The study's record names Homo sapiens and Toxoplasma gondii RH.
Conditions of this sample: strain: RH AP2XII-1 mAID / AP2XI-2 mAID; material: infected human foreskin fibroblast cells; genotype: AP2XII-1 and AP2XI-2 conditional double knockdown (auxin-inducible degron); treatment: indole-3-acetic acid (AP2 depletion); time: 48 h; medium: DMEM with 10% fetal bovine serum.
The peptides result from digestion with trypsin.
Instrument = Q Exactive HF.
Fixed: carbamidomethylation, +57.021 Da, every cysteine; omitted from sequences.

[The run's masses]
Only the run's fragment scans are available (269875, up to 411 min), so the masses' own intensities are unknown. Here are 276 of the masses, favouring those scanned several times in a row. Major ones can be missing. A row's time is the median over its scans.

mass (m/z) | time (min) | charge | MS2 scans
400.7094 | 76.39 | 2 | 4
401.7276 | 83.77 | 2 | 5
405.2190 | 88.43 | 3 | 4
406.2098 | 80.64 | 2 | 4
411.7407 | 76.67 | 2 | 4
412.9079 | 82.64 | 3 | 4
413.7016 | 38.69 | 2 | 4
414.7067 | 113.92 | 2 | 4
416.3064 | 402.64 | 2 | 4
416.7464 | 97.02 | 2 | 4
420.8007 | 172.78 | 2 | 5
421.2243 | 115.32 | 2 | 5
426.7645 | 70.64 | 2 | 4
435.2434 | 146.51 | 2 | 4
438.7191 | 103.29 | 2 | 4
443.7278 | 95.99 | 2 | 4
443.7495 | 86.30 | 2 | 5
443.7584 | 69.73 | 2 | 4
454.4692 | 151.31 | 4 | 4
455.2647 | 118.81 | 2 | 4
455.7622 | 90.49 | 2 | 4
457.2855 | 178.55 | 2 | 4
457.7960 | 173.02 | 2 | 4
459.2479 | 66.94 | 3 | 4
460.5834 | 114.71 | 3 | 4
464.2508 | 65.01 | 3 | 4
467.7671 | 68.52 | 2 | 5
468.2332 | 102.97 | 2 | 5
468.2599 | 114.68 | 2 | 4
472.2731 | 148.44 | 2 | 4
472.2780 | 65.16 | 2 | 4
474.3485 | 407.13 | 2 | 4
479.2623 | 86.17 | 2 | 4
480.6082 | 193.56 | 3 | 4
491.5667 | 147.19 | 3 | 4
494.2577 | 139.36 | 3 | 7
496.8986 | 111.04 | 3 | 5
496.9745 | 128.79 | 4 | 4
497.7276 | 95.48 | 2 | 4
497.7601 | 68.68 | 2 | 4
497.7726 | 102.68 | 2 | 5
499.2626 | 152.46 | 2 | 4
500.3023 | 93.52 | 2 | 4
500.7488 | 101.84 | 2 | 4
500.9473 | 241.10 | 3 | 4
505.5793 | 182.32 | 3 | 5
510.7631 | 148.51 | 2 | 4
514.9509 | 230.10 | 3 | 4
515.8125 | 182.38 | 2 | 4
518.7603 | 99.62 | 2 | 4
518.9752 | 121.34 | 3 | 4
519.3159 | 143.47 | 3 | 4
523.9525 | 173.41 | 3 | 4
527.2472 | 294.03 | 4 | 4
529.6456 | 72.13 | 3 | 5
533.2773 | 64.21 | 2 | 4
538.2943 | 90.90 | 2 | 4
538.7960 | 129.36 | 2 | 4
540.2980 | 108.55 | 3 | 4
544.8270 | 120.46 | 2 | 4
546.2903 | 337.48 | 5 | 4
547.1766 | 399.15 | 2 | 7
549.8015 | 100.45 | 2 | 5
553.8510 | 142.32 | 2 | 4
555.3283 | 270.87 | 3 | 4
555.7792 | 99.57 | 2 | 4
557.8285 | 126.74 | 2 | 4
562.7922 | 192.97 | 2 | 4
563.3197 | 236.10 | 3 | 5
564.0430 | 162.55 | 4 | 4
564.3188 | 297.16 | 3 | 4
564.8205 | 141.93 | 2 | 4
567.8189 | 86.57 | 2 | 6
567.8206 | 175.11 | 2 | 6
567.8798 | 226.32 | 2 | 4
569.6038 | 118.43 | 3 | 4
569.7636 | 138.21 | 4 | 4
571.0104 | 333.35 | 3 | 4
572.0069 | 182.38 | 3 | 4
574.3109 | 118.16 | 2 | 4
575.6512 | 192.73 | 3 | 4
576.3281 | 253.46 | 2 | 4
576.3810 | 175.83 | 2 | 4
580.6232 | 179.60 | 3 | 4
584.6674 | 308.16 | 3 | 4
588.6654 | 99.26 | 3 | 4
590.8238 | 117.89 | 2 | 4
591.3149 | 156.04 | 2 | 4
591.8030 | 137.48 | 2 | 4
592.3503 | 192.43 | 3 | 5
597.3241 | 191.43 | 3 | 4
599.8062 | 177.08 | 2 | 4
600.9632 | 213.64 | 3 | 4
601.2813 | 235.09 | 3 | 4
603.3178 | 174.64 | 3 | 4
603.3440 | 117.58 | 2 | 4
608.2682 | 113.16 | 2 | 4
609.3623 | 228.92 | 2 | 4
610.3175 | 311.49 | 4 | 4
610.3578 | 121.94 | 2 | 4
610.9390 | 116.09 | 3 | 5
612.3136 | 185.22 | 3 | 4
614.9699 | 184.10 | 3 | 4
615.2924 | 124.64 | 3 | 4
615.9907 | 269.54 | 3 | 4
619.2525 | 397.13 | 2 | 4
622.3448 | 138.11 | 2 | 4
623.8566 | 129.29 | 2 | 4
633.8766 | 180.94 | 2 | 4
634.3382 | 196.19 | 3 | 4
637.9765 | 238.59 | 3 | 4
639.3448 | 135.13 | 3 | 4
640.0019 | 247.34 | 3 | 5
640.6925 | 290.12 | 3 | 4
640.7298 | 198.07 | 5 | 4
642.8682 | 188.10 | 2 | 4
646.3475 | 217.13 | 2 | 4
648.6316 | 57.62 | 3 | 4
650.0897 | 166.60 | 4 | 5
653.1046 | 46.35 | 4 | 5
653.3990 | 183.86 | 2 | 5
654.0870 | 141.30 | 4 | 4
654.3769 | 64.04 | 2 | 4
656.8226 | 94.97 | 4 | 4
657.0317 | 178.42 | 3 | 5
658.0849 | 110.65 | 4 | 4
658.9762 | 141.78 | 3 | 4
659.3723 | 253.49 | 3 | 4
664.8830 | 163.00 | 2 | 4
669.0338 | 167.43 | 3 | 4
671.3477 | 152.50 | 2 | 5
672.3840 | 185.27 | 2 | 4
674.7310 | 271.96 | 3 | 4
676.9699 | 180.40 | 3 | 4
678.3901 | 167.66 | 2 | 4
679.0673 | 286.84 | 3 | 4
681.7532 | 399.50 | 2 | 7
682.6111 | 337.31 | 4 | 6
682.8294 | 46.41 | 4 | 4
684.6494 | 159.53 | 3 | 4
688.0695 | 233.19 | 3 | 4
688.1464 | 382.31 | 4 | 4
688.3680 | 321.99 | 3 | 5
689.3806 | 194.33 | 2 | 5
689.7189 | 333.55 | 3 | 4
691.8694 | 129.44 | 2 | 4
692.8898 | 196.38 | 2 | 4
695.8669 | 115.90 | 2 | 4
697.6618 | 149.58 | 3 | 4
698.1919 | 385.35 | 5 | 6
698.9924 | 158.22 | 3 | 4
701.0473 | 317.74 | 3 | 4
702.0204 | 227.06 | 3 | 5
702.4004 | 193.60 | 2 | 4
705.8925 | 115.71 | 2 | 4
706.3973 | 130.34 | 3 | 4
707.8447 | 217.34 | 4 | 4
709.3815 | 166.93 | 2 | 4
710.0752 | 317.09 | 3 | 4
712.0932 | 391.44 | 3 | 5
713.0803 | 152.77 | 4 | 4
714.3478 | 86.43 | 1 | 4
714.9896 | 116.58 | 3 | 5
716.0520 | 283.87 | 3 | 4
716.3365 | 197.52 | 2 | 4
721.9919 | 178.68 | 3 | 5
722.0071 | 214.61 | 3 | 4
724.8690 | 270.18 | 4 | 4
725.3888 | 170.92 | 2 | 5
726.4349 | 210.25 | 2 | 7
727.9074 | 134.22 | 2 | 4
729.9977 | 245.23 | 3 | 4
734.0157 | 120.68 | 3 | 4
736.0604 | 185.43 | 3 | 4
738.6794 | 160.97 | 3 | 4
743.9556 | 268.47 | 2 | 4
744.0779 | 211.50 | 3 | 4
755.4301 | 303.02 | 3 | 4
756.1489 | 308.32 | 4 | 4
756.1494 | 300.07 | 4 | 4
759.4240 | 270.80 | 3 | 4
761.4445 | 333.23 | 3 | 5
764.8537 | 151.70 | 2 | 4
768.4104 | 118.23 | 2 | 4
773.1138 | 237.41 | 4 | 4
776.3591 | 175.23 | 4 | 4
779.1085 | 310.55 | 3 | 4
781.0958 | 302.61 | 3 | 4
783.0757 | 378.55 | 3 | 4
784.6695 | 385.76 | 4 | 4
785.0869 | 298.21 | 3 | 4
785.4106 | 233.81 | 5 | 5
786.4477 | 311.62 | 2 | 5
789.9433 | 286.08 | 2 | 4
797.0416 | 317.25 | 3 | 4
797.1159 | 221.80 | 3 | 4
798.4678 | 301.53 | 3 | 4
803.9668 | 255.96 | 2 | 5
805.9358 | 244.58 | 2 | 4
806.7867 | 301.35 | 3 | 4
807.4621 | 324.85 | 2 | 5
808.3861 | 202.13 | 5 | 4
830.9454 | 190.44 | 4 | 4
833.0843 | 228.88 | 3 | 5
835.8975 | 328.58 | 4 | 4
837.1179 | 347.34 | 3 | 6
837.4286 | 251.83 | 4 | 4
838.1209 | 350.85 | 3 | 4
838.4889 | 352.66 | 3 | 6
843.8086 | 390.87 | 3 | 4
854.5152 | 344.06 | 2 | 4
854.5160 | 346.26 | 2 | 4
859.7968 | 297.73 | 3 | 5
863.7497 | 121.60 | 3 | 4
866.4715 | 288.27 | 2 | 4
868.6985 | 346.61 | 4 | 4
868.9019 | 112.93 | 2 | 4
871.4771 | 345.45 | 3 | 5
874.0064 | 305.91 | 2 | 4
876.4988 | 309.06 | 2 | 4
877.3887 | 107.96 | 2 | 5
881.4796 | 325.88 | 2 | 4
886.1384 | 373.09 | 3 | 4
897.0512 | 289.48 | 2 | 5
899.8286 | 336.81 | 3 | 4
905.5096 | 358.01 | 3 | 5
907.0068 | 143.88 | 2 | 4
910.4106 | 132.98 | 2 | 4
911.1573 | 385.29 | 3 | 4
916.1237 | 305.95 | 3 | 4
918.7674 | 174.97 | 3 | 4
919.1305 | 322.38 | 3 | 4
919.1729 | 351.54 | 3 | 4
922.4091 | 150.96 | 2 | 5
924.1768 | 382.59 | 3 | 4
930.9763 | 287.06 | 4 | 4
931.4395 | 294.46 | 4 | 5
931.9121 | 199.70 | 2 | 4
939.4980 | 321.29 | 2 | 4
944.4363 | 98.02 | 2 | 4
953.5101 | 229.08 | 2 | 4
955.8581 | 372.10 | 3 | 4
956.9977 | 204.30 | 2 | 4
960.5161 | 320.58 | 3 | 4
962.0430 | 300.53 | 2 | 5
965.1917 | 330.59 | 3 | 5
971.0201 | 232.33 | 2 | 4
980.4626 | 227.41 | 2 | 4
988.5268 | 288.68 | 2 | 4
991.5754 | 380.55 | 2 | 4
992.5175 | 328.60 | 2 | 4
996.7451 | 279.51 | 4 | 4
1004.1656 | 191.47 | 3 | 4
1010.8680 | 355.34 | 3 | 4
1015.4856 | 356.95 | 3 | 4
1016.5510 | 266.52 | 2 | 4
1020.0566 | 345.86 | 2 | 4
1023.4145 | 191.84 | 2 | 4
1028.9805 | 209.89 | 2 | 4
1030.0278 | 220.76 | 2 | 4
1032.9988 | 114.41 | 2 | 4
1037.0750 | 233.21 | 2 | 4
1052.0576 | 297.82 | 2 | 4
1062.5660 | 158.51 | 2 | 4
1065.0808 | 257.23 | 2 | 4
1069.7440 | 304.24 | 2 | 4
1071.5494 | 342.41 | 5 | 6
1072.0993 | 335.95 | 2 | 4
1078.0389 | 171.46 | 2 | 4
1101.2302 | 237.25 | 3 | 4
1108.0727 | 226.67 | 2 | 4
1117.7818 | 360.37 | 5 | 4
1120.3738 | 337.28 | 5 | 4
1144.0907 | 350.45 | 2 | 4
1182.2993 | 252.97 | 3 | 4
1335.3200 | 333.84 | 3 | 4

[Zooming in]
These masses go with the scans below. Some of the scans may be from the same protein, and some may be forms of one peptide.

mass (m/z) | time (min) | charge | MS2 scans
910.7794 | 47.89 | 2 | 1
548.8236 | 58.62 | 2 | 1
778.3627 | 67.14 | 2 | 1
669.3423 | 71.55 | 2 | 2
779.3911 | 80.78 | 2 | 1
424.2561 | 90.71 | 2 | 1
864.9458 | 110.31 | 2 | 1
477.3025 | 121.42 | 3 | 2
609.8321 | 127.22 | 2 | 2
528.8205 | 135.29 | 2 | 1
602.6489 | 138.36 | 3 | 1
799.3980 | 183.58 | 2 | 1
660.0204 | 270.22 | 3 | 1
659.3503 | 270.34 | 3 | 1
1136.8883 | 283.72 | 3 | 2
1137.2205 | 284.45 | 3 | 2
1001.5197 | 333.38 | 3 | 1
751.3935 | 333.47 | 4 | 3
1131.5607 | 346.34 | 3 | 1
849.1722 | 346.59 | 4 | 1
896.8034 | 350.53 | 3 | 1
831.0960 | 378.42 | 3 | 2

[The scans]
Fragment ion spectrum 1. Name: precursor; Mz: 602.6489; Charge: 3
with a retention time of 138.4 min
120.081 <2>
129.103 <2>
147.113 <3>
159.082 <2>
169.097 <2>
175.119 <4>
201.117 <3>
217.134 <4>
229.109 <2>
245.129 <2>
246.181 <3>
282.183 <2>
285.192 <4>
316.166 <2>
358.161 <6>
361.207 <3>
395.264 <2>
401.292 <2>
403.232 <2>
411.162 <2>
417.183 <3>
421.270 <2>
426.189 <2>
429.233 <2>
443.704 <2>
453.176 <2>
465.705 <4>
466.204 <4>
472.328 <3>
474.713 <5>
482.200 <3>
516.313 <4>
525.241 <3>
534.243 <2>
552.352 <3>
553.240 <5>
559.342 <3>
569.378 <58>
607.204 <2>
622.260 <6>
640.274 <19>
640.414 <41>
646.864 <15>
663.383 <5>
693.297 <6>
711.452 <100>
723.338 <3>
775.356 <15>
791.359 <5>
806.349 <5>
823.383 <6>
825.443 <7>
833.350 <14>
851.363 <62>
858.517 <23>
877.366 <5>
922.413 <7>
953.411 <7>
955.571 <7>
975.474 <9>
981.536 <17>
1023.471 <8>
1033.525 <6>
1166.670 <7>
Fragment assignments:
y1 +R	175.119
y3 +LL	401.292
y4 +A	472.328
y5 +P	569.378
y5^2+	285.192
y6 +A	640.414
y7 +A	711.452
y8 +F	858.517
y9 +P	955.571
y11 +PN	1166.670
b6	553.240
b7 +S	640.274
b9 +PN	851.363
b9^2+	426.189
b10^2+ +P	474.713
y5-NH3	552.352
b7-H2O	622.260
b9-H2O	833.350
b9-H2O^2+	417.183
b10-H2O^2+	465.705
b10-NH3^2+	466.204
a6	525.241
int. AP	169.097
int. PF-CO	217.134
int. PF	245.129
int. PAL	282.183
int. PFA	316.166
int. PALL	395.264
int. DAHS	411.162
F immonium	120.081
Best hit: GTADAHSPNPFAAPALLR
Match confidence: near certain

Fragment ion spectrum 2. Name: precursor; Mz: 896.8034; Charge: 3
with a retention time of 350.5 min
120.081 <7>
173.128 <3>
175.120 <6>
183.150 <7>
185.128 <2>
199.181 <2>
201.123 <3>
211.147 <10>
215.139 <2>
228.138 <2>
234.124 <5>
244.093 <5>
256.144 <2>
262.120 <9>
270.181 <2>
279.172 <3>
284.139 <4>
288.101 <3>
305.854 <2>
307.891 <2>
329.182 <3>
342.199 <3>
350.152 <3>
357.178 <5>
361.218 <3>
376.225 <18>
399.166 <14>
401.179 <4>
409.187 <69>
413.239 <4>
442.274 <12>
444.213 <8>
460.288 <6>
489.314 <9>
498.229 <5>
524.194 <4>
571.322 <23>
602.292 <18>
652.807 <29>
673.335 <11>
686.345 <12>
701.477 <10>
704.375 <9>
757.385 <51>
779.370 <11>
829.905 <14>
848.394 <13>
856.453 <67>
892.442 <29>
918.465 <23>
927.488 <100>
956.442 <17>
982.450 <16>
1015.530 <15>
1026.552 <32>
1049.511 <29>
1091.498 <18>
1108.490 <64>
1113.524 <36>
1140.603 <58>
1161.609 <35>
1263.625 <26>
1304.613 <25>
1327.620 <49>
Fragment assignments:
y1 +R	175.120
y4 +PAV	442.274
y5 +E	571.322
y6 +D	686.345
y7 +A	757.385
y8 +V	856.453
y9 +A	927.488
y10 +V	1026.552
y11 +N	1140.603
b10	1108.490
b11-H2O^2+	602.292
b12-H2O	1304.613
b12-H2O^2+	652.807
int. AL	185.128
int. LT	215.139
int. EN	244.093
int. VAV	270.181
int. AVAD	357.178
Best hit: EENDGEHALLLTLLNVAVADEPAVR
Match confidence: very likely

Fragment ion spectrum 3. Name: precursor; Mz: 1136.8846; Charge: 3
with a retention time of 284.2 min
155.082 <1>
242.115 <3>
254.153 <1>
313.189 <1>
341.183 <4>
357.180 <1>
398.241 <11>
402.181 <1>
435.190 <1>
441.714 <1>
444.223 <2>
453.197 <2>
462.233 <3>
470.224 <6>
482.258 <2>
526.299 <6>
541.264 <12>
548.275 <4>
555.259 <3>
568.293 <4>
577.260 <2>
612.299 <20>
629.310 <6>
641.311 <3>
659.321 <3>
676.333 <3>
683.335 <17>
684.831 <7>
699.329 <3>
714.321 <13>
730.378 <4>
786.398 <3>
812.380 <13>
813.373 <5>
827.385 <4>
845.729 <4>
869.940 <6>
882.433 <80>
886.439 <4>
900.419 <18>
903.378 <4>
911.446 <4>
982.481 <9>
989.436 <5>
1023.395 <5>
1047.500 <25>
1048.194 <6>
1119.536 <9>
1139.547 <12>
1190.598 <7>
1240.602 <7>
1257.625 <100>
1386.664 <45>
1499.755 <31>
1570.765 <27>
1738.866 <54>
Fragment assignments:
y4	462.233
y5 +D	577.260
y6 +H	714.321
y7 +V	813.373
y8 +S	900.419
y9 +F	1047.500
y11 +PL	1257.625
y11^2+	629.310
y12 +E	1386.664
y13 +I	1499.755
y14 +A	1570.765
y16 +PA	1738.866
y16^2+	869.940
b4	453.197
y4-H2O	444.223
y8-H2O^2+	441.714
y11-NH3	1240.602
y12-H2O^2+	684.831
b4-H2O	435.190
b5-H2O	548.275
b6-H2O	676.333
b10-H2O	1119.536
int. LQC	402.181
int. PAAIE	482.258
Best hit: TTYSLQCLGLLGESM[Oxidation]PAAIEPLFSVHDESAR
Match confidence: very likely

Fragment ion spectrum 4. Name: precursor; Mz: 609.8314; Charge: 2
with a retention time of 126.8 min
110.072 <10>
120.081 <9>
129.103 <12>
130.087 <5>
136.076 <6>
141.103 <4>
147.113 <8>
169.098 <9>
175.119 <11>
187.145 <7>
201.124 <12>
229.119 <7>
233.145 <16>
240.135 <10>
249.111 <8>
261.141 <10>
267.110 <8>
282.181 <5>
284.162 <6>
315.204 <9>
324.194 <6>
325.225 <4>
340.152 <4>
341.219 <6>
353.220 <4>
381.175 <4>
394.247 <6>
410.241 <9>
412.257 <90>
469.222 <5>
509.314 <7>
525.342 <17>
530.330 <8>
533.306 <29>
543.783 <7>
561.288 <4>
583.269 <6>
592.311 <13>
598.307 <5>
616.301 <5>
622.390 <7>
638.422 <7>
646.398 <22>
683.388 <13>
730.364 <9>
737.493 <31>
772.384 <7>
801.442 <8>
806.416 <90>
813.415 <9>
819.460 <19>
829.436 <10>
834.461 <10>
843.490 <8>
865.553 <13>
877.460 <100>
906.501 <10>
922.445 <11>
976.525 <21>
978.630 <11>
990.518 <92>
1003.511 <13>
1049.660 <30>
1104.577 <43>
Fragment assignments:
y1 +R	175.119
y5	533.306
y7 +CL	806.416
y8 +A	877.460
b2 +EV	229.119
b3-H2O	324.194
a2	201.124
Best hit: EVLACLSASLR
Match confidence: near certain
Looks chimeric with: APALQVILPPAK, charge 2, m/z 609.38; its peaks: y1 147.113, b2 169.098, b3 240.135, y3 315.204, b4 353.220, y4 412.257, y5 525.342, y6 638.422, y7 737.493, y8 865.553

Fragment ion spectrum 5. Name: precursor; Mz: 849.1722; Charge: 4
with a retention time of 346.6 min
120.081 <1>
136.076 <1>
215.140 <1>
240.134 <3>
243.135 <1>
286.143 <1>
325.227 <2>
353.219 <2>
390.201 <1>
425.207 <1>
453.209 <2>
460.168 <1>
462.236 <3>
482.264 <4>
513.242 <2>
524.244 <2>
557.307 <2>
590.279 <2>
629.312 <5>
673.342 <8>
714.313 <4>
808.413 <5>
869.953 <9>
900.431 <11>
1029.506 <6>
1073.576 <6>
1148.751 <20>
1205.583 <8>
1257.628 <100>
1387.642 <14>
Fragment assignments:
y4	462.236
y6 +HD	714.313
y8 +SV	900.431
y9^2+ +F	524.244
y11 +PL	1257.628
y11^2+	629.312
y16^2+	869.953
int. IE-CO	215.140
int. PAA	240.134
int. IE	243.135
int. PAAI	353.219
int. PAAIE	482.264
F immonium	120.081
Y immonium	136.076
Best hit: TTYSLQCLGLLGESMPAAIEPLFSVHDESAR at M+1
Match confidence: toss-up

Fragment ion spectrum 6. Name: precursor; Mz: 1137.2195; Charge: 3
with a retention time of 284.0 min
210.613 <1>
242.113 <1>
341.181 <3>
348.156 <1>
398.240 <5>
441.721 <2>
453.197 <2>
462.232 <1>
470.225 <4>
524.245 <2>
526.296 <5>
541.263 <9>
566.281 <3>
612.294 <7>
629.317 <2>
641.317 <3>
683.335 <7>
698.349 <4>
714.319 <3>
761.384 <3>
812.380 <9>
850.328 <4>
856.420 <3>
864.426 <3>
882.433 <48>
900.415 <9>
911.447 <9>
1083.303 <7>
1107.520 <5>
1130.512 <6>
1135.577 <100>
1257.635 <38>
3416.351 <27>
Fragment assignments:
y4	462.232
y6 +HD	714.319
y8 +SV	900.415
y9^2+ +F	524.245
y11 +PL	1257.635
y11^2+	629.317
b4	453.197
b5 +L	566.281
b3-H2O	348.156
Best hit: TTYSLQCLGLLGESM[Oxidation]PAAIEPLFSVHDESAR at M+1
Match confidence: toss-up
Alternative assignments: TTYSLQ[Deamidated]CLGLLGESM[Oxidation]PAAIEPLFSVHDESAR - long shot

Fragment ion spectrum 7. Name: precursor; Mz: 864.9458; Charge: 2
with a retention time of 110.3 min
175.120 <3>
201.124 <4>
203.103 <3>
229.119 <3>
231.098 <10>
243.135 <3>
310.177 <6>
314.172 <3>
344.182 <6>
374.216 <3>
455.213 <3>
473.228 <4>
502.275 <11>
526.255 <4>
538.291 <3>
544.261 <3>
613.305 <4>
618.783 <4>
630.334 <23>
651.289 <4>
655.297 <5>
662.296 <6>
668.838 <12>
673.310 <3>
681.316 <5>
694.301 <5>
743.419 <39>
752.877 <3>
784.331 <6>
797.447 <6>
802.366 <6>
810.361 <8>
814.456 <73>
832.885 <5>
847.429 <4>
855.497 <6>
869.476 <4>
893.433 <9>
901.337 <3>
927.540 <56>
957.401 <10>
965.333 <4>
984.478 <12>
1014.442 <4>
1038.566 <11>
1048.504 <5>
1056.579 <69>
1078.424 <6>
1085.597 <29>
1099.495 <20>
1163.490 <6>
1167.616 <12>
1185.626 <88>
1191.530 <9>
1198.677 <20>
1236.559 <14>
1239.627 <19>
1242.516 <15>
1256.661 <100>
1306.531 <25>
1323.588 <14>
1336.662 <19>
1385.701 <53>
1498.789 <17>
Fragment assignments:
y1 +R	175.120
y3 +AQ	374.216
y4 +Q	502.275
y5 +Q	630.334
y6 +L	743.419
y7 +A	814.456
y8 +L	927.540
y9 +E	1056.579
y10 +E	1185.626
y11 +A	1256.661
y12 +E	1385.701
y13 +L	1498.789
b2 +TE	231.098
b3 +L	344.182
b4 +E	473.228
b5 +A	544.261
b6 +E	673.310
y5-NH3	613.305
y9-H2O	1038.566
y10-H2O	1167.616
y11-NH3	1239.627
b4-H2O	455.213
b5-H2O	526.255
b6-H2O	655.297
b7-H2O	784.331
a2	203.103
int. EL	243.135
int. LEA	314.172
Best hit: TELEAEELALQQAQR
Match confidence: near certain
Looks chimeric with: DLISHDEM[Oxidation]FSDIYK, charge 2, m/z 864.89; its peaks: b2 229.119, y2 310.177, y4 538.291, b7 810.361, b8 957.401, y9 1163.490, b11 1306.531

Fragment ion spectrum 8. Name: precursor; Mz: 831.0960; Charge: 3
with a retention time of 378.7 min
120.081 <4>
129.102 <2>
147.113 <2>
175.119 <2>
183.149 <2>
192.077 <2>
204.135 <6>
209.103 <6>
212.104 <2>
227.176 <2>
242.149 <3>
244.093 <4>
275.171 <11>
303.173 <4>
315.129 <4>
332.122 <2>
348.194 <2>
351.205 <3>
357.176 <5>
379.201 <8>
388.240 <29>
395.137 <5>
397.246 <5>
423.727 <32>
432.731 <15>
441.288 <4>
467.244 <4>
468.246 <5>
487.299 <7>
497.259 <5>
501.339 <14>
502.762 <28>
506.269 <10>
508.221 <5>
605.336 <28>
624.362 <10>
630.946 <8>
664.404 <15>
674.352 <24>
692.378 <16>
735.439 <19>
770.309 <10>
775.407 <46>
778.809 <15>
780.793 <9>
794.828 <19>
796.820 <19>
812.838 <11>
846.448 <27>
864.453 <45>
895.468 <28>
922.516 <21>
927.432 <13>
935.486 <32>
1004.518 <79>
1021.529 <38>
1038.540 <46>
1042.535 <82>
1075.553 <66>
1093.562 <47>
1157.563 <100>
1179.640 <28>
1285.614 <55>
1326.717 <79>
Fragment assignments:
y1 +K	147.113
y2 +G	204.135
y3 +A	275.171
y5 +LL	501.339
y6 +Y	664.404
y7 +A	735.439
y8 +C	895.468
y9 +F	1042.535
y10 +D	1157.563
y11 +Q	1285.614
b2 +AH	209.103
b5 +PSL	506.269
b6 +V	605.336
b6^2+	303.173
b7 +S	692.378
b9 +TA	864.453
b9^2+	432.731
b10 +A	935.486
b10^2+	468.246
b12 +SA	1093.562
y1-H2O	129.102
b7-H2O	674.352
b8-H2O	775.407
b9-H2O	846.448
b9-H2O^2+	423.727
b11-H2O	1004.518
b11-H2O^2+	502.762
b12-H2O	1075.553
int. LL	227.176
int. LQ	242.149
int. QD	244.093
int. LQD	357.176
int. CAY	395.137
int. PSLV	397.246
int. CAYL	508.221
F immonium	120.081
Best hit: AHPSLVSTAASALQDFCAYLLAGK
Match confidence: near certain

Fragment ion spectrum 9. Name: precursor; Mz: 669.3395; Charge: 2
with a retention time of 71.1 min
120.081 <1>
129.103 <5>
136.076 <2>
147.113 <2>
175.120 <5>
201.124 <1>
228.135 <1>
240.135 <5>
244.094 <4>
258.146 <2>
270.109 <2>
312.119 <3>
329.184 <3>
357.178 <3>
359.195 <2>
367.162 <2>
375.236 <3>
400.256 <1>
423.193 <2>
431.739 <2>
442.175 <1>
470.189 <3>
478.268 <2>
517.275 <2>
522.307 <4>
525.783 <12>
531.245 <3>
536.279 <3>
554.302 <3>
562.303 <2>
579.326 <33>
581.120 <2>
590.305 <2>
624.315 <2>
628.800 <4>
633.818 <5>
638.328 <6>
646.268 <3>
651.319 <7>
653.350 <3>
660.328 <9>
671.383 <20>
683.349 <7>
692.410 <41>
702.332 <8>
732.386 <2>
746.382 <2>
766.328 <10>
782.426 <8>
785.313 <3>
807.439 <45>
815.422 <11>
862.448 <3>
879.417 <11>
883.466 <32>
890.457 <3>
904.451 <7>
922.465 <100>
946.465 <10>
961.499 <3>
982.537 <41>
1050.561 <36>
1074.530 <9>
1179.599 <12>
Fragment assignments:
y1 +R	175.120
y3 +SL	375.236
y4 +F	522.307
y5 +G	579.326
y6 +I	692.410
y7 +D	807.439
y8 +D	922.465
y9 +K	1050.561
y9^2+	525.783
y10 +E	1179.599
y10^2+	590.305
y11^2+ +S	633.818
b5	531.245
b6 +D	646.268
y5-NH3	562.303
y8-H2O	904.451
y9-NH3^2+	517.275
b3-H2O	270.109
int. SL	201.124
int. EK-H2O	240.135
int. EK	258.146
F immonium	120.081
Best hit: ASEKDDIGFSLR
Match confidence: near certain

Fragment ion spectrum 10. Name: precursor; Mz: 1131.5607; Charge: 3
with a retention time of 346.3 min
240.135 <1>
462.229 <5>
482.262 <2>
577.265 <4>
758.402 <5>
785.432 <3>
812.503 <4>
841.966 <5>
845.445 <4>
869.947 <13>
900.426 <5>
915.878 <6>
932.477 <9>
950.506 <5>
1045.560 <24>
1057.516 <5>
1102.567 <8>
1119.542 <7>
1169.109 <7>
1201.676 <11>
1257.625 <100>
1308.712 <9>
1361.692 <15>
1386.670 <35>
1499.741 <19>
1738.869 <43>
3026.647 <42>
Against scan 3, the neutral mass is about 15.97 Da lighter. Recurring here: that scan's y4, y5, y8, y11, y12, y13, y16 and y16^2+.
Fragment assignments:
y4	462.229
y5 +D	577.265
y8 +SVH	900.426
y11 +PLF	1257.625
y12 +E	1386.670
y13 +I	1499.741
y16 +PAA	1738.869
y16^2+	869.947
b10-H2O	1119.542
int. PAA	240.135
int. PAAIE	482.262
Best hit: TTYSLQCLGLLGESMPAAIEPLFSVHDESAR
Match confidence: toss-up

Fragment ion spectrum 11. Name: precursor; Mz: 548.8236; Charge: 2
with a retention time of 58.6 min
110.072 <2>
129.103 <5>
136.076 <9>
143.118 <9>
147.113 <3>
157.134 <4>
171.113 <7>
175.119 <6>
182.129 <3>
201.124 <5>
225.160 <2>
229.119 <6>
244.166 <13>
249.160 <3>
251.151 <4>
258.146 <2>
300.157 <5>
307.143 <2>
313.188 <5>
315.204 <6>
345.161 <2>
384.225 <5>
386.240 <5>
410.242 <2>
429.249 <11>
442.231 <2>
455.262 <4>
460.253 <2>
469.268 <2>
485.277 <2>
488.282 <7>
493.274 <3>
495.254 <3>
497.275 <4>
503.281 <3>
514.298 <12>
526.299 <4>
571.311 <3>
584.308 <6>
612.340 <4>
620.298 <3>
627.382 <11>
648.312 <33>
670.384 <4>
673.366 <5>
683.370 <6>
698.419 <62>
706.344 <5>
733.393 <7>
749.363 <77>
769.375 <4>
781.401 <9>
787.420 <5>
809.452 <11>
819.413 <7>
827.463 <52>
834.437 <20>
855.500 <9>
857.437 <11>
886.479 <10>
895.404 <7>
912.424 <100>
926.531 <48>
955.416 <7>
Fragment assignments:
y1 +K	147.113
y2 +P	244.166
y3 +A	315.204
y4 +A	386.240
y5 +Q	514.298
y6 +L	627.382
y7 +A	698.419
y8 +E	827.463
y9 +V	926.531
b2 +AV	171.113
y1-H2O	129.103
y5-NH3	497.275
y8-H2O	809.452
a2	143.118
int. VEA	300.157
int. ALQ	313.188
int. ALQA	384.225
int. EALQ	442.231
Best hit: AVVEALQAAPK
Match confidence: near certain

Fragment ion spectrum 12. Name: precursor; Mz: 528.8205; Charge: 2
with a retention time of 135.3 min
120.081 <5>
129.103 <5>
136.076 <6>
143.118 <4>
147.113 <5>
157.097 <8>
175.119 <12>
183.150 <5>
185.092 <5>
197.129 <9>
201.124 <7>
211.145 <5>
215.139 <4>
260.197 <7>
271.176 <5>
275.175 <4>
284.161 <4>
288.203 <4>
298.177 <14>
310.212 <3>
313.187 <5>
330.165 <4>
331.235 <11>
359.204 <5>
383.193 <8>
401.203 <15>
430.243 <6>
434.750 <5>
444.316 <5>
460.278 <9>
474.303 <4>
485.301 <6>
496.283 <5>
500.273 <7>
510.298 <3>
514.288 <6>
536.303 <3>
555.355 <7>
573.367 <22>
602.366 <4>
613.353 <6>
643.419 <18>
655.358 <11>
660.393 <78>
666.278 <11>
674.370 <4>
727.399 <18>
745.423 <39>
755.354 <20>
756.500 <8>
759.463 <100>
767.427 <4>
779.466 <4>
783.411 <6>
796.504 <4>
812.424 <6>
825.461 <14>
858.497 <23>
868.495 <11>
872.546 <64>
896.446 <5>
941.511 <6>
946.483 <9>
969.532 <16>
Fragment assignments:
y1 +K	147.113
y2 +L	260.197
y3 +A	331.235
y4 +E	460.278
y5 +L	573.367
y6 +S	660.393
y7 +V	759.463
y8 +L	872.546
y9^2+ +P	485.301
b2 +SP	185.092
b3 +L	298.177
y1-H2O	129.103
y5-H2O	555.355
a2	157.097
int. PL-CO	183.150
int. SL	201.124
int. PL	211.145
int. PLV	310.212
int. SLE	330.165
int. SLEA	401.203
Best hit: SPLVSLEALK
Match confidence: near certain

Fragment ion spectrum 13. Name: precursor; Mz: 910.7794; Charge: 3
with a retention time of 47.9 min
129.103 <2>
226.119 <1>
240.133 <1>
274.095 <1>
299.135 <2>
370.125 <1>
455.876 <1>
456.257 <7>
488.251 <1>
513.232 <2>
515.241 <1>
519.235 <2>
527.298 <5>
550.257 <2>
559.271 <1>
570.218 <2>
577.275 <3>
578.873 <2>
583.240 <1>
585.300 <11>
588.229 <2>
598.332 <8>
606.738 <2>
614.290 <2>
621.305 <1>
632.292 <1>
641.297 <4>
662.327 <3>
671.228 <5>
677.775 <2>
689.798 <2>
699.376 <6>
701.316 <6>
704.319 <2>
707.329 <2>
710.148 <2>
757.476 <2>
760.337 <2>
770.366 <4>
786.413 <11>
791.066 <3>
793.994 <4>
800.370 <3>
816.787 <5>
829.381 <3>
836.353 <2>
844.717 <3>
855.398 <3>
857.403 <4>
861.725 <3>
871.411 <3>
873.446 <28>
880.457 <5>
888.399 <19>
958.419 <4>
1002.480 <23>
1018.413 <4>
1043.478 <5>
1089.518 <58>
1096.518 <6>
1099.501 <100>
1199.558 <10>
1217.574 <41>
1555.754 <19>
Fragment assignments:
y4	456.257
y5 +A	527.298
y6 +A	598.332
y7 +T	699.376
y8 +S	786.413
y9 +S	873.446
y10 +E	1002.480
y11 +S	1089.518
y12 +Q	1217.574
y16	1555.754
b9	829.381
b10 +E	958.419
y12-H2O	1199.558
b4-H2O	299.135
b18-NH3^2+	855.398
int. PQ	226.119
int. PAA	240.133
int. PQASE	513.232
Best hit: GATSPQASEEKSPAAVQSESSTAAPSPR at M+2
Match confidence: likely
Alternative assignments: GATSPQ[Deamidated]ASEEKSPAAVQSESSTAAPSPR at M+1 - long shot

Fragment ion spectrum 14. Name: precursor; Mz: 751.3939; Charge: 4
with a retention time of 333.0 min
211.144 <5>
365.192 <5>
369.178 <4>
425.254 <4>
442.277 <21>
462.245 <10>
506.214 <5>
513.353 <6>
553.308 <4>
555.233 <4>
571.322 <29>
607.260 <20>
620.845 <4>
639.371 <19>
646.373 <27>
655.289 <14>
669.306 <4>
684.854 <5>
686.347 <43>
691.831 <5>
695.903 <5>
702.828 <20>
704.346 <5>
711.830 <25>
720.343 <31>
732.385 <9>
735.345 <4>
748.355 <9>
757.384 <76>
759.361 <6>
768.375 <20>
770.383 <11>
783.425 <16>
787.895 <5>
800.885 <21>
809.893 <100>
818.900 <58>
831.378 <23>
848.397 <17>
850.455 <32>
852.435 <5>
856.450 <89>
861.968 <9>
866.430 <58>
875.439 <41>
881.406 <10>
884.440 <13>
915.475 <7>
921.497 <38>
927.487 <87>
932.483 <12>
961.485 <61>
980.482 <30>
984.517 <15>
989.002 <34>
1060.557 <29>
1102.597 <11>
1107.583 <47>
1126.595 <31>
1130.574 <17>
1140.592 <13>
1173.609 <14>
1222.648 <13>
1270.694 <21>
Compared with scan 2, the neutral mass is about 314.16 Da heavier. Recurring here: that scan's y4, y5, y6, y7, y8, y9 and y11.
Fragment assignments:
y4	442.277
y5 +E	571.322
y6 +D	686.347
y7 +A	757.384
y8 +V	856.450
y9 +A	927.487
y11 +NV	1140.592
b12^2+	655.289
b13^2+ +L	711.830
b14^2+ +L	768.375
b15^2+ +T	818.900
b16^2+ +L	875.439
b18^2+ +LN	989.002
y4-NH3	425.254
y5-H2O	553.308
b5-H2O	555.233
b13-H2O^2+	702.828
b14-H2O^2+	759.361
b15-H2O^2+	809.893
b16-H2O^2+	866.430
b18-NH3^2+	980.482
Best hit: EGKEENDGEHALLLTLLNVAVADEPAVR
Match confidence: very likely
Looks chimeric with: YLQDVFDVPLVIQLTDDEK, charge 3, m/z 750.73; its peaks: y4 506.214, y5 607.260, y6 720.343, y7 848.397, b7 881.406, y8 961.485, y9 1060.557, y11 1270.694

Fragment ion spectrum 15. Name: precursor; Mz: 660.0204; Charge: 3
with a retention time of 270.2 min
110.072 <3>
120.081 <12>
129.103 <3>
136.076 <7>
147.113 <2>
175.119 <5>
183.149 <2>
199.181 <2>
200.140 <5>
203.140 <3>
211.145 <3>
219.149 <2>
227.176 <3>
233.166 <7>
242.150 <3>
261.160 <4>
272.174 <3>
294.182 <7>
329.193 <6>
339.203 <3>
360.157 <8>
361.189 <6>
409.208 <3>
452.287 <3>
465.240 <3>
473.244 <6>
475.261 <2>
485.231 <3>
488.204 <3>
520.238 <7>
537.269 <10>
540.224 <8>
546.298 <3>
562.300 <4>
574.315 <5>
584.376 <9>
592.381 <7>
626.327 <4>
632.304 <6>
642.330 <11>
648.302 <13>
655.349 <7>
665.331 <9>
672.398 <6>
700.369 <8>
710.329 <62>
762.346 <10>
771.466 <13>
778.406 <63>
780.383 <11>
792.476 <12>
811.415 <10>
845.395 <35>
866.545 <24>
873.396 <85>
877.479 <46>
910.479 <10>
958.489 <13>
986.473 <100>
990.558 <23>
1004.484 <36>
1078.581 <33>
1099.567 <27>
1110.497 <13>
Fragment assignments:
y1 +K	147.113
y2 +F	294.182
y3 +D	409.208
y4 +Q	537.269
y5 +Q	665.331
y6 +L	778.406
y7 +V	877.479
y8 +L	990.558
b4	540.224
b6 +IG	710.329
b7 +Y	873.396
b8 +L	986.473
b9 +L	1099.567
y1-H2O	129.103
y4-NH3	520.238
y5-NH3	648.302
a7	845.395
a8	958.489
int. LL-CO	199.181
int. LL	227.176
int. LQ	242.150
H immonium	110.072
F immonium	120.081
Y immonium	136.076
Best hit: HLECIGYLLVLQQDFK at M+2
Match confidence: near certain

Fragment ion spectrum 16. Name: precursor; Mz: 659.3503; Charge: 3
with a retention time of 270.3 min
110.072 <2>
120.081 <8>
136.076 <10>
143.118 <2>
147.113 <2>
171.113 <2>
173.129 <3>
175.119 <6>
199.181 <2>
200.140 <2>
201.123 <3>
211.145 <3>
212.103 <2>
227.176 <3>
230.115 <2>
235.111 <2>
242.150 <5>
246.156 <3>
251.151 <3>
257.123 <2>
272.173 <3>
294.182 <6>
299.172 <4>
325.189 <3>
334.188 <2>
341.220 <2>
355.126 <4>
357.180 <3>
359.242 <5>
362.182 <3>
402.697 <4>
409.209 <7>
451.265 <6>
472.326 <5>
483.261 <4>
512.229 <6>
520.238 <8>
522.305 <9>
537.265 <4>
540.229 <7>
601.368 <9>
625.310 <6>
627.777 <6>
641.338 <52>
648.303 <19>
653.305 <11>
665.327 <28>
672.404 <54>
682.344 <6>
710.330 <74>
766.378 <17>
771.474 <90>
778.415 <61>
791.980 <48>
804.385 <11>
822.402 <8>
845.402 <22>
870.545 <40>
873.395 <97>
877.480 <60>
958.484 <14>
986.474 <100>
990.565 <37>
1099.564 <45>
Fragment assignments:
y1 +K	147.113
y2 +F	294.182
y3 +D	409.209
y4 +Q	537.265
y5 +Q	665.327
y6 +L	778.415
y7 +V	877.480
y8 +L	990.565
b2 +HL	251.151
b4 +EC	540.229
b5 +I	653.305
b6 +G	710.330
b7 +Y	873.395
b8 +L	986.474
b9 +L	1099.564
y4-NH3	520.238
y5-NH3	648.303
b3-H2O	362.182
a4	512.229
a5	625.310
a7	845.402
a8	958.484
int. IG-CO	143.118
int. IG	171.113
int. LL-CO	199.181
int. LL	227.176
int. LQ	242.150
int. QQ	257.123
int. VLQ	341.220
H immonium	110.072
F immonium	120.081
Y immonium	136.076
Best hit: HLECIGYLLVLQQDFK
Match confidence: near certain

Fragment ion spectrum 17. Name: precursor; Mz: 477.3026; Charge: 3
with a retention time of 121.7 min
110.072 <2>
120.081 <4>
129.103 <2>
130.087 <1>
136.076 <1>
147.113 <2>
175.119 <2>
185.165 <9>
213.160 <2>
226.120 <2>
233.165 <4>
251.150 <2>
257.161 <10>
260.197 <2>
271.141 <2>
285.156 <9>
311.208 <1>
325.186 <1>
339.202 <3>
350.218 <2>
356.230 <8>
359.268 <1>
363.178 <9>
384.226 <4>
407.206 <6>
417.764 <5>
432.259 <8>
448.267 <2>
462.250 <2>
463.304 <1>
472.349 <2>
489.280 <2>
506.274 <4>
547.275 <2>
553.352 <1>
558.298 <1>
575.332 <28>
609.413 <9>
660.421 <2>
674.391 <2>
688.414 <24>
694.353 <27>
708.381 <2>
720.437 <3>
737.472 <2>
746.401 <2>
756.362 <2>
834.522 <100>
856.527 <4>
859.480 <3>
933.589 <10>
Fragment assignments:
y1 +K	147.113
y2 +L	260.197
y3 +V	359.268
y4 +I	472.349
y5 +H	609.413
y6 +Q	737.472
y7 +P	834.522
y7^2+	417.764
y8 +V	933.589
b2 +IV	213.160
b5 +GGG	384.226
y1-H2O	129.103
y1-NH3	130.087
y6-NH3	720.437
a2	185.165
a5	356.230
int. PQ	226.120
int. HI	251.150
int. VGGG	271.141
int. GGGL	285.156
int. VPQ	325.186
int. HIV	350.218
int. PQH	363.178
int. VPQH	462.250
int. HIVL	463.304
int. PQHIV	575.332
int. PQHIVL	688.414
H immonium	110.072
Best hit: IVGGGLVPQHIVLK
Match confidence: near certain

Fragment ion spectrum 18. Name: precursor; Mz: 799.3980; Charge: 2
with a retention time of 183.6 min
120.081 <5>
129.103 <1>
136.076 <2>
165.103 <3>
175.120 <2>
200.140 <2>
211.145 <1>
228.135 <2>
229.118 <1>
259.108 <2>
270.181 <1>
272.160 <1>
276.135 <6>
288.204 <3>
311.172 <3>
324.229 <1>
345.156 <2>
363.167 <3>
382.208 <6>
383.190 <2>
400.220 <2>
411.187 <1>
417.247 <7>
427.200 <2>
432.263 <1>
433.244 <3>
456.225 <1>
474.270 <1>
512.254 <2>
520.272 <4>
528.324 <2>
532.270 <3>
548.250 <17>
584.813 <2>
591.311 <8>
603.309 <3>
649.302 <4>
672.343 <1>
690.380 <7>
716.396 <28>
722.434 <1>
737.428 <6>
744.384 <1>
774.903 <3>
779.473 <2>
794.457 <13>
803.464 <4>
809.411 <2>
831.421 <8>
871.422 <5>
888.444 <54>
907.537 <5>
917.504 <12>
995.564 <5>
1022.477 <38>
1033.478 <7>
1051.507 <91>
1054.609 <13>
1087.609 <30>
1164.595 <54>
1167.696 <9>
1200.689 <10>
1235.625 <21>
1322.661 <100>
Fragment assignments:
y1 +R	175.120
y2 +L	288.204
y3 +E	417.247
y4 +D	532.270
y5 +A	603.309
y6 +L	716.396
y7 +D	831.421
y8 +G	888.444
y9 +Y	1051.507
y10 +L	1164.595
y11 +A	1235.625
y12 +S	1322.661
b2 +FQ	276.135
b3 +S	363.167
y3-NH3	400.220
y8-NH3	871.422
b2-NH3	259.108
b3-H2O	345.156
int. DL	229.118
int. SAL	272.160
F immonium	120.081
Y immonium	136.076
Best hit: FQSALYGDLADELR
Match confidence: near certain

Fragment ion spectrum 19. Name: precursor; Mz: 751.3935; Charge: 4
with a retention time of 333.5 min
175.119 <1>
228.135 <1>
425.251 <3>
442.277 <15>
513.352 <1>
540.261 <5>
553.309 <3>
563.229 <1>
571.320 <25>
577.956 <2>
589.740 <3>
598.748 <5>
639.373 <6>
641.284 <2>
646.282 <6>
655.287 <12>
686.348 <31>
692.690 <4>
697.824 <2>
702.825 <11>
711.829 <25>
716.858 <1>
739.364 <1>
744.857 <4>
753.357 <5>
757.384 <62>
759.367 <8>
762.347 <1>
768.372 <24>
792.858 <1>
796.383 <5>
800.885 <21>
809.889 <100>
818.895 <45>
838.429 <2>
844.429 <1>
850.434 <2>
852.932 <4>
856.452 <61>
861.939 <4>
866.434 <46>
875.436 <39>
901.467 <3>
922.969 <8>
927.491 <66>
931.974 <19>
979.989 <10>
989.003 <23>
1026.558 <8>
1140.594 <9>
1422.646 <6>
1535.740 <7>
The same precursor as scan 14. Recurring here: that scan's b18^2+, y4, y5, y6, y7, y8, y9 and y11.
Fragment assignments:
y1 +R	175.119
y4 +PAV	442.277
y5 +E	571.320
y6 +D	686.348
y7 +A	757.384
y8 +V	856.452
y9 +A	927.491
y10 +V	1026.558
y11 +N	1140.594
b10^2+	563.229
b11^2+ +A	598.748
b12^2+ +L	655.287
b13 +L	1422.646
b13^2+	711.829
b14 +L	1535.740
b14^2+	768.372
b15^2+ +T	818.895
b16^2+ +L	875.436
b17^2+ +L	931.974
b18^2+ +N	989.003
b19^3+ +V	692.690
y4-NH3	425.251
y5-H2O	553.309
b11-H2O^2+	589.740
b12-H2O^2+	646.282
b13-H2O^2+	702.825
b14-H2O^2+	759.367
b15-H2O^2+	809.889
b16-H2O^2+	866.434
b17-H2O^2+	922.969
b18-H2O^2+	979.989
int. LN	228.135
Best hit: EGKEENDGEHALLLTLLNVAVADEPAVR
Match confidence: near certain

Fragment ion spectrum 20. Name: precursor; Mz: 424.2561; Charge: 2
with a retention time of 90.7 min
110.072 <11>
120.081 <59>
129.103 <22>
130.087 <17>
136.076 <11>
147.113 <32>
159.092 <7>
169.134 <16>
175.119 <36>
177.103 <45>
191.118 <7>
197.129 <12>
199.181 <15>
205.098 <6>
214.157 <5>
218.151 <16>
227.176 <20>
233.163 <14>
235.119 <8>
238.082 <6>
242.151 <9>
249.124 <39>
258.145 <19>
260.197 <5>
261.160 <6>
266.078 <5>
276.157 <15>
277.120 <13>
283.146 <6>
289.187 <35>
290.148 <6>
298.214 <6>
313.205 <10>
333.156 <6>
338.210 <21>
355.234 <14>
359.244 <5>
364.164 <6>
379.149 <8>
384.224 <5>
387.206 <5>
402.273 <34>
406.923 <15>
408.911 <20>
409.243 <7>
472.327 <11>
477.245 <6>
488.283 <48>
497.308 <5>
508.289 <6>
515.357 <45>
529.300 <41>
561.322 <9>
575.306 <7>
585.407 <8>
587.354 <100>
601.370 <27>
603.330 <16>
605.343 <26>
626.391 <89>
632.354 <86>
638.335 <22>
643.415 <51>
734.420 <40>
Fragment assignments:
y1 +K	147.113
y2 +A	218.151
y3 +A	289.187
y4 +L	402.273
y5 +L	515.357
y6 +Q	643.415
b2 +GF	205.098
b3 +Q	333.156
y1-H2O	129.103
y1-NH3	130.087
y6-NH3	626.391
a2	177.103
int. LLA	298.214
int. QLL	355.234
F immonium	120.081
Best hit: GFQLLAAK
Match confidence: near certain

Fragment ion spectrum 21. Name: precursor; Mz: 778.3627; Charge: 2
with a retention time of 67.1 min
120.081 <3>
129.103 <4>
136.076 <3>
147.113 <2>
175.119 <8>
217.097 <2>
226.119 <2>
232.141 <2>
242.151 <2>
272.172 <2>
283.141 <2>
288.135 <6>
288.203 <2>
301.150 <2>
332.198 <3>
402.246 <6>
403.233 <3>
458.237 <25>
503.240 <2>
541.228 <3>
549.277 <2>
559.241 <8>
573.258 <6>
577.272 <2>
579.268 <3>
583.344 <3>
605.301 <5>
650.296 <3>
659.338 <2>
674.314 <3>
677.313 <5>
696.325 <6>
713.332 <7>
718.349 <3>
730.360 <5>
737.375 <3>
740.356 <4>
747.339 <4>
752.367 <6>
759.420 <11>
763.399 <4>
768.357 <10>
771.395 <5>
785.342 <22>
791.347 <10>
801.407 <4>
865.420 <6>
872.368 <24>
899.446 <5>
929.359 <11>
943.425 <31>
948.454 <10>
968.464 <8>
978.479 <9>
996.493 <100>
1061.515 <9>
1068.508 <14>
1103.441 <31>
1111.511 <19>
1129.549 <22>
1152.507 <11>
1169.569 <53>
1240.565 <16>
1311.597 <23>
Fragment assignments:
y1 +R	175.119
y2 +G	232.141
y7	605.301
y8 +F	752.367
y9 +F	899.446
y10 +P	996.493
y11 +D	1111.511
y12 +E	1240.565
y13 +A	1311.597
b5	559.241
y10-H2O	978.479
b2-H2O	226.119
b5-H2O	541.228
b7-H2O	785.342
F immonium	120.081
Best hit: KDAEDPFFSASGAGR at M+1
Match confidence: near certain

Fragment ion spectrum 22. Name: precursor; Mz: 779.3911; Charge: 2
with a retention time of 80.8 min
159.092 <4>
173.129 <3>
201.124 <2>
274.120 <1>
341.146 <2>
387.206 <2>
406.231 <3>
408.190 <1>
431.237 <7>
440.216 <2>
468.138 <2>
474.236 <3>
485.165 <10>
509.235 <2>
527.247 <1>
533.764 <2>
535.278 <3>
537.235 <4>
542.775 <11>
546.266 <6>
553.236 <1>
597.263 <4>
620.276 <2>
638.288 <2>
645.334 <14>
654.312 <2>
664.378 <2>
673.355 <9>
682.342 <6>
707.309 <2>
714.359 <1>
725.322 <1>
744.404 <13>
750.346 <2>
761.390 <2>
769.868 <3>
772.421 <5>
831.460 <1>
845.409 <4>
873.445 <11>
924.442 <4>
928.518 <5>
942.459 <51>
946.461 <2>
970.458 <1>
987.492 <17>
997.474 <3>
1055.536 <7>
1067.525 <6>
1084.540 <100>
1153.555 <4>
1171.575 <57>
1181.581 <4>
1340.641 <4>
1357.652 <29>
Fragment assignments:
y3 +QQR	431.237
y4 +D	546.266
y5 +V	645.334
y6 +V	744.404
y7 +E	873.445
y8 +N	987.492
y9 +P	1084.540
y9^2+	542.775
y10 +S	1171.575
y11 +W	1357.652
b2 +TV	201.124
b3 +W	387.206
b4 +S	474.236
y8-NH3	970.458
y9-NH3	1067.525
y9-H2O^2+	533.764
y10-H2O	1153.555
a2	173.129
int. WS	274.120
int. PNE	341.146
int. PNEV	440.216
int. PNEVVD	654.312
W immonium	159.092
Best hit: TVWSPNEVVDQQR
Match confidence: near certain
Looks chimeric with: QSGNDIPYFETSAK, charge 2, m/z 778.87; its peaks: y4 406.231, y5 535.278, y6 682.342, y7 845.409, y8 942.459

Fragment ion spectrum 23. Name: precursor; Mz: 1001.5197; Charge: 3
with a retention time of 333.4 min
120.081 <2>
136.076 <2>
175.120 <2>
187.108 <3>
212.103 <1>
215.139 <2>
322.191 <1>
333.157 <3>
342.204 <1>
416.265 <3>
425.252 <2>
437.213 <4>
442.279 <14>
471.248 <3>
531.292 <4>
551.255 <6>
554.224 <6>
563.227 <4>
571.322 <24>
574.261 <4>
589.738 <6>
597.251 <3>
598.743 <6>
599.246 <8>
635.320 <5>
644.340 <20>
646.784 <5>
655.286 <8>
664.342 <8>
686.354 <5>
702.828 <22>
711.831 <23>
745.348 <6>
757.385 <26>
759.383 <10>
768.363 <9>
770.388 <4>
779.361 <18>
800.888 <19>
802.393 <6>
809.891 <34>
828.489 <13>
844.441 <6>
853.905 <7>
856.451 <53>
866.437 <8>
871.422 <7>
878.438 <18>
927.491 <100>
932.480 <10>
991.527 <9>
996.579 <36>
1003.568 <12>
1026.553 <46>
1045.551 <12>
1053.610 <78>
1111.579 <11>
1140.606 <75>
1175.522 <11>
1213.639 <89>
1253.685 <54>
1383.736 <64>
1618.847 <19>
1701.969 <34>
Same neutral mass as scan 19, in a different charge state and at about the same time. The peaks in common include scan 19's y4, y5, y6, y7, y8, y9, y10 and y11.
Fragment assignments:
y1 +R	175.120
y4 +PAV	442.279
y5 +E	571.322
y6 +D	686.354
y7 +A	757.385
y8 +V	856.451
y9 +A	927.491
y10 +V	1026.553
y11 +N	1140.606
y12 +L	1253.685
b10^2+	563.227
b11^2+ +A	598.743
b12^2+ +L	655.286
b13^2+ +L	711.831
b14^2+ +L	768.363
y4-NH3	425.252
b10-H2O^2+	554.224
b11-H2O^2+	589.738
b12-NH3^2+	646.784
b13-H2O^2+	702.828
b15-H2O^2+	809.891
b16-H2O^2+	866.437
int. LT	215.139
b11^2+ 13C	599.246
Best hit: EGKEENDGEHALLLTLLNVAVADEPAVR
Match confidence: near certain

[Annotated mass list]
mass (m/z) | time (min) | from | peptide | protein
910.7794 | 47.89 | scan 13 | GATSPQASEEKSPAAVQSESSTAAPSPR at M+2 (uncertain) | Putative GCN1 (A0A7J6K2U3)
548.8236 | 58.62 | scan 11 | AVVEALQAAPK | Putative GCN1 (A0A7J6K2U3)
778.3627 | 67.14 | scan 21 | KDAEDPFFSASGAGR at M+1 | Putative GCN1 (A0A7J6K2U3)
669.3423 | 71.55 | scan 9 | ASEKDDIGFSLR | Putative GCN1 (A0A7J6K2U3)
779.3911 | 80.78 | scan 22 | TVWSPNEVVDQQR | Putative GCN1 (A0A7J6K2U3)
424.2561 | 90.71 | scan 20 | GFQLLAAK | Putative GCN1 (A0A7J6K2U3)
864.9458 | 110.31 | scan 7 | TELEAEELALQQAQR | Putative GCN1 (A0A7J6K2U3)
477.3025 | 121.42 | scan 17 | IVGGGLVPQHIVLK | Putative GCN1 (A0A7J6K2U3)
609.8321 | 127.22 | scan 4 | EVLACLSASLR | Putative GCN1 (A0A7J6K2U3)
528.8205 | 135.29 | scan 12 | SPLVSLEALK | Putative GCN1 (A0A7J6K2U3)
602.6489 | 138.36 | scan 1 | GTADAHSPNPFAAPALLR | Putative GCN1 (A0A7J6K2U3)
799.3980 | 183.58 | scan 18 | FQSALYGDLADELR | Putative GCN1 (A0A7J6K2U3)
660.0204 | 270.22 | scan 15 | HLECIGYLLVLQQDFK at M+2 | Putative GCN1 (A0A7J6K2U3)
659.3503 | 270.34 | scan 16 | HLECIGYLLVLQQDFK | Putative GCN1 (A0A7J6K2U3)
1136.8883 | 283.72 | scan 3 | TTYSLQCLGLLGESM[Oxidation]PAAIEPLFSVHDESAR | Putative GCN1 (A0A7J6K2U3)
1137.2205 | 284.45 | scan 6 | TTYSLQCLGLLGESM[Oxidation]PAAIEPLFSVHDESAR at M+1 (only a guess) | Putative GCN1 (A0A7J6K2U3), if the peptide is right
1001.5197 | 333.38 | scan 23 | EGKEENDGEHALLLTLLNVAVADEPAVR | Putative GCN1 (A0A7J6K2U3)
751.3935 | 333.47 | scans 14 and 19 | EGKEENDGEHALLLTLLNVAVADEPAVR | Putative GCN1 (A0A7J6K2U3)
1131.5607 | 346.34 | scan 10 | TTYSLQCLGLLGESMPAAIEPLFSVHDESAR (uncertain) | Putative GCN1 (A0A7J6K2U3), if the peptide is right
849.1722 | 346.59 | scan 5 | TTYSLQCLGLLGESMPAAIEPLFSVHDESAR at M+1 (uncertain) | Putative GCN1 (A0A7J6K2U3), if the peptide is right
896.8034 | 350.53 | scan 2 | EENDGEHALLLTLLNVAVADEPAVR | Putative GCN1 (A0A7J6K2U3)
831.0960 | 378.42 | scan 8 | AHPSLVSTAASALQDFCAYLLAGK | Putative GCN1 (A0A7J6K2U3)

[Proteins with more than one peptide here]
- Scans 1, 2, 3, 4, 7, 8, 9, 11, 12, 13, 14, 15, 16, 17, 18, 19, 20, 21, 22 and 23: 17 peptides of Putative GCN1 (TGRH88_075740, A0A7J6K2U3, Toxoplasma gondii). These scans cover residues 1111-1128, 1190-1203, 1246-1260, 1270-1300, 1336-1345, 1350-1363, 1445-1479, 1488-1515, 1517-1527, 1533-1548, 1569-1581, 1595-1602, 1657-1668, 1680-1694 and 1699-1726 of its 3416 residues. Scans 5, 6 and 10 may belong here too.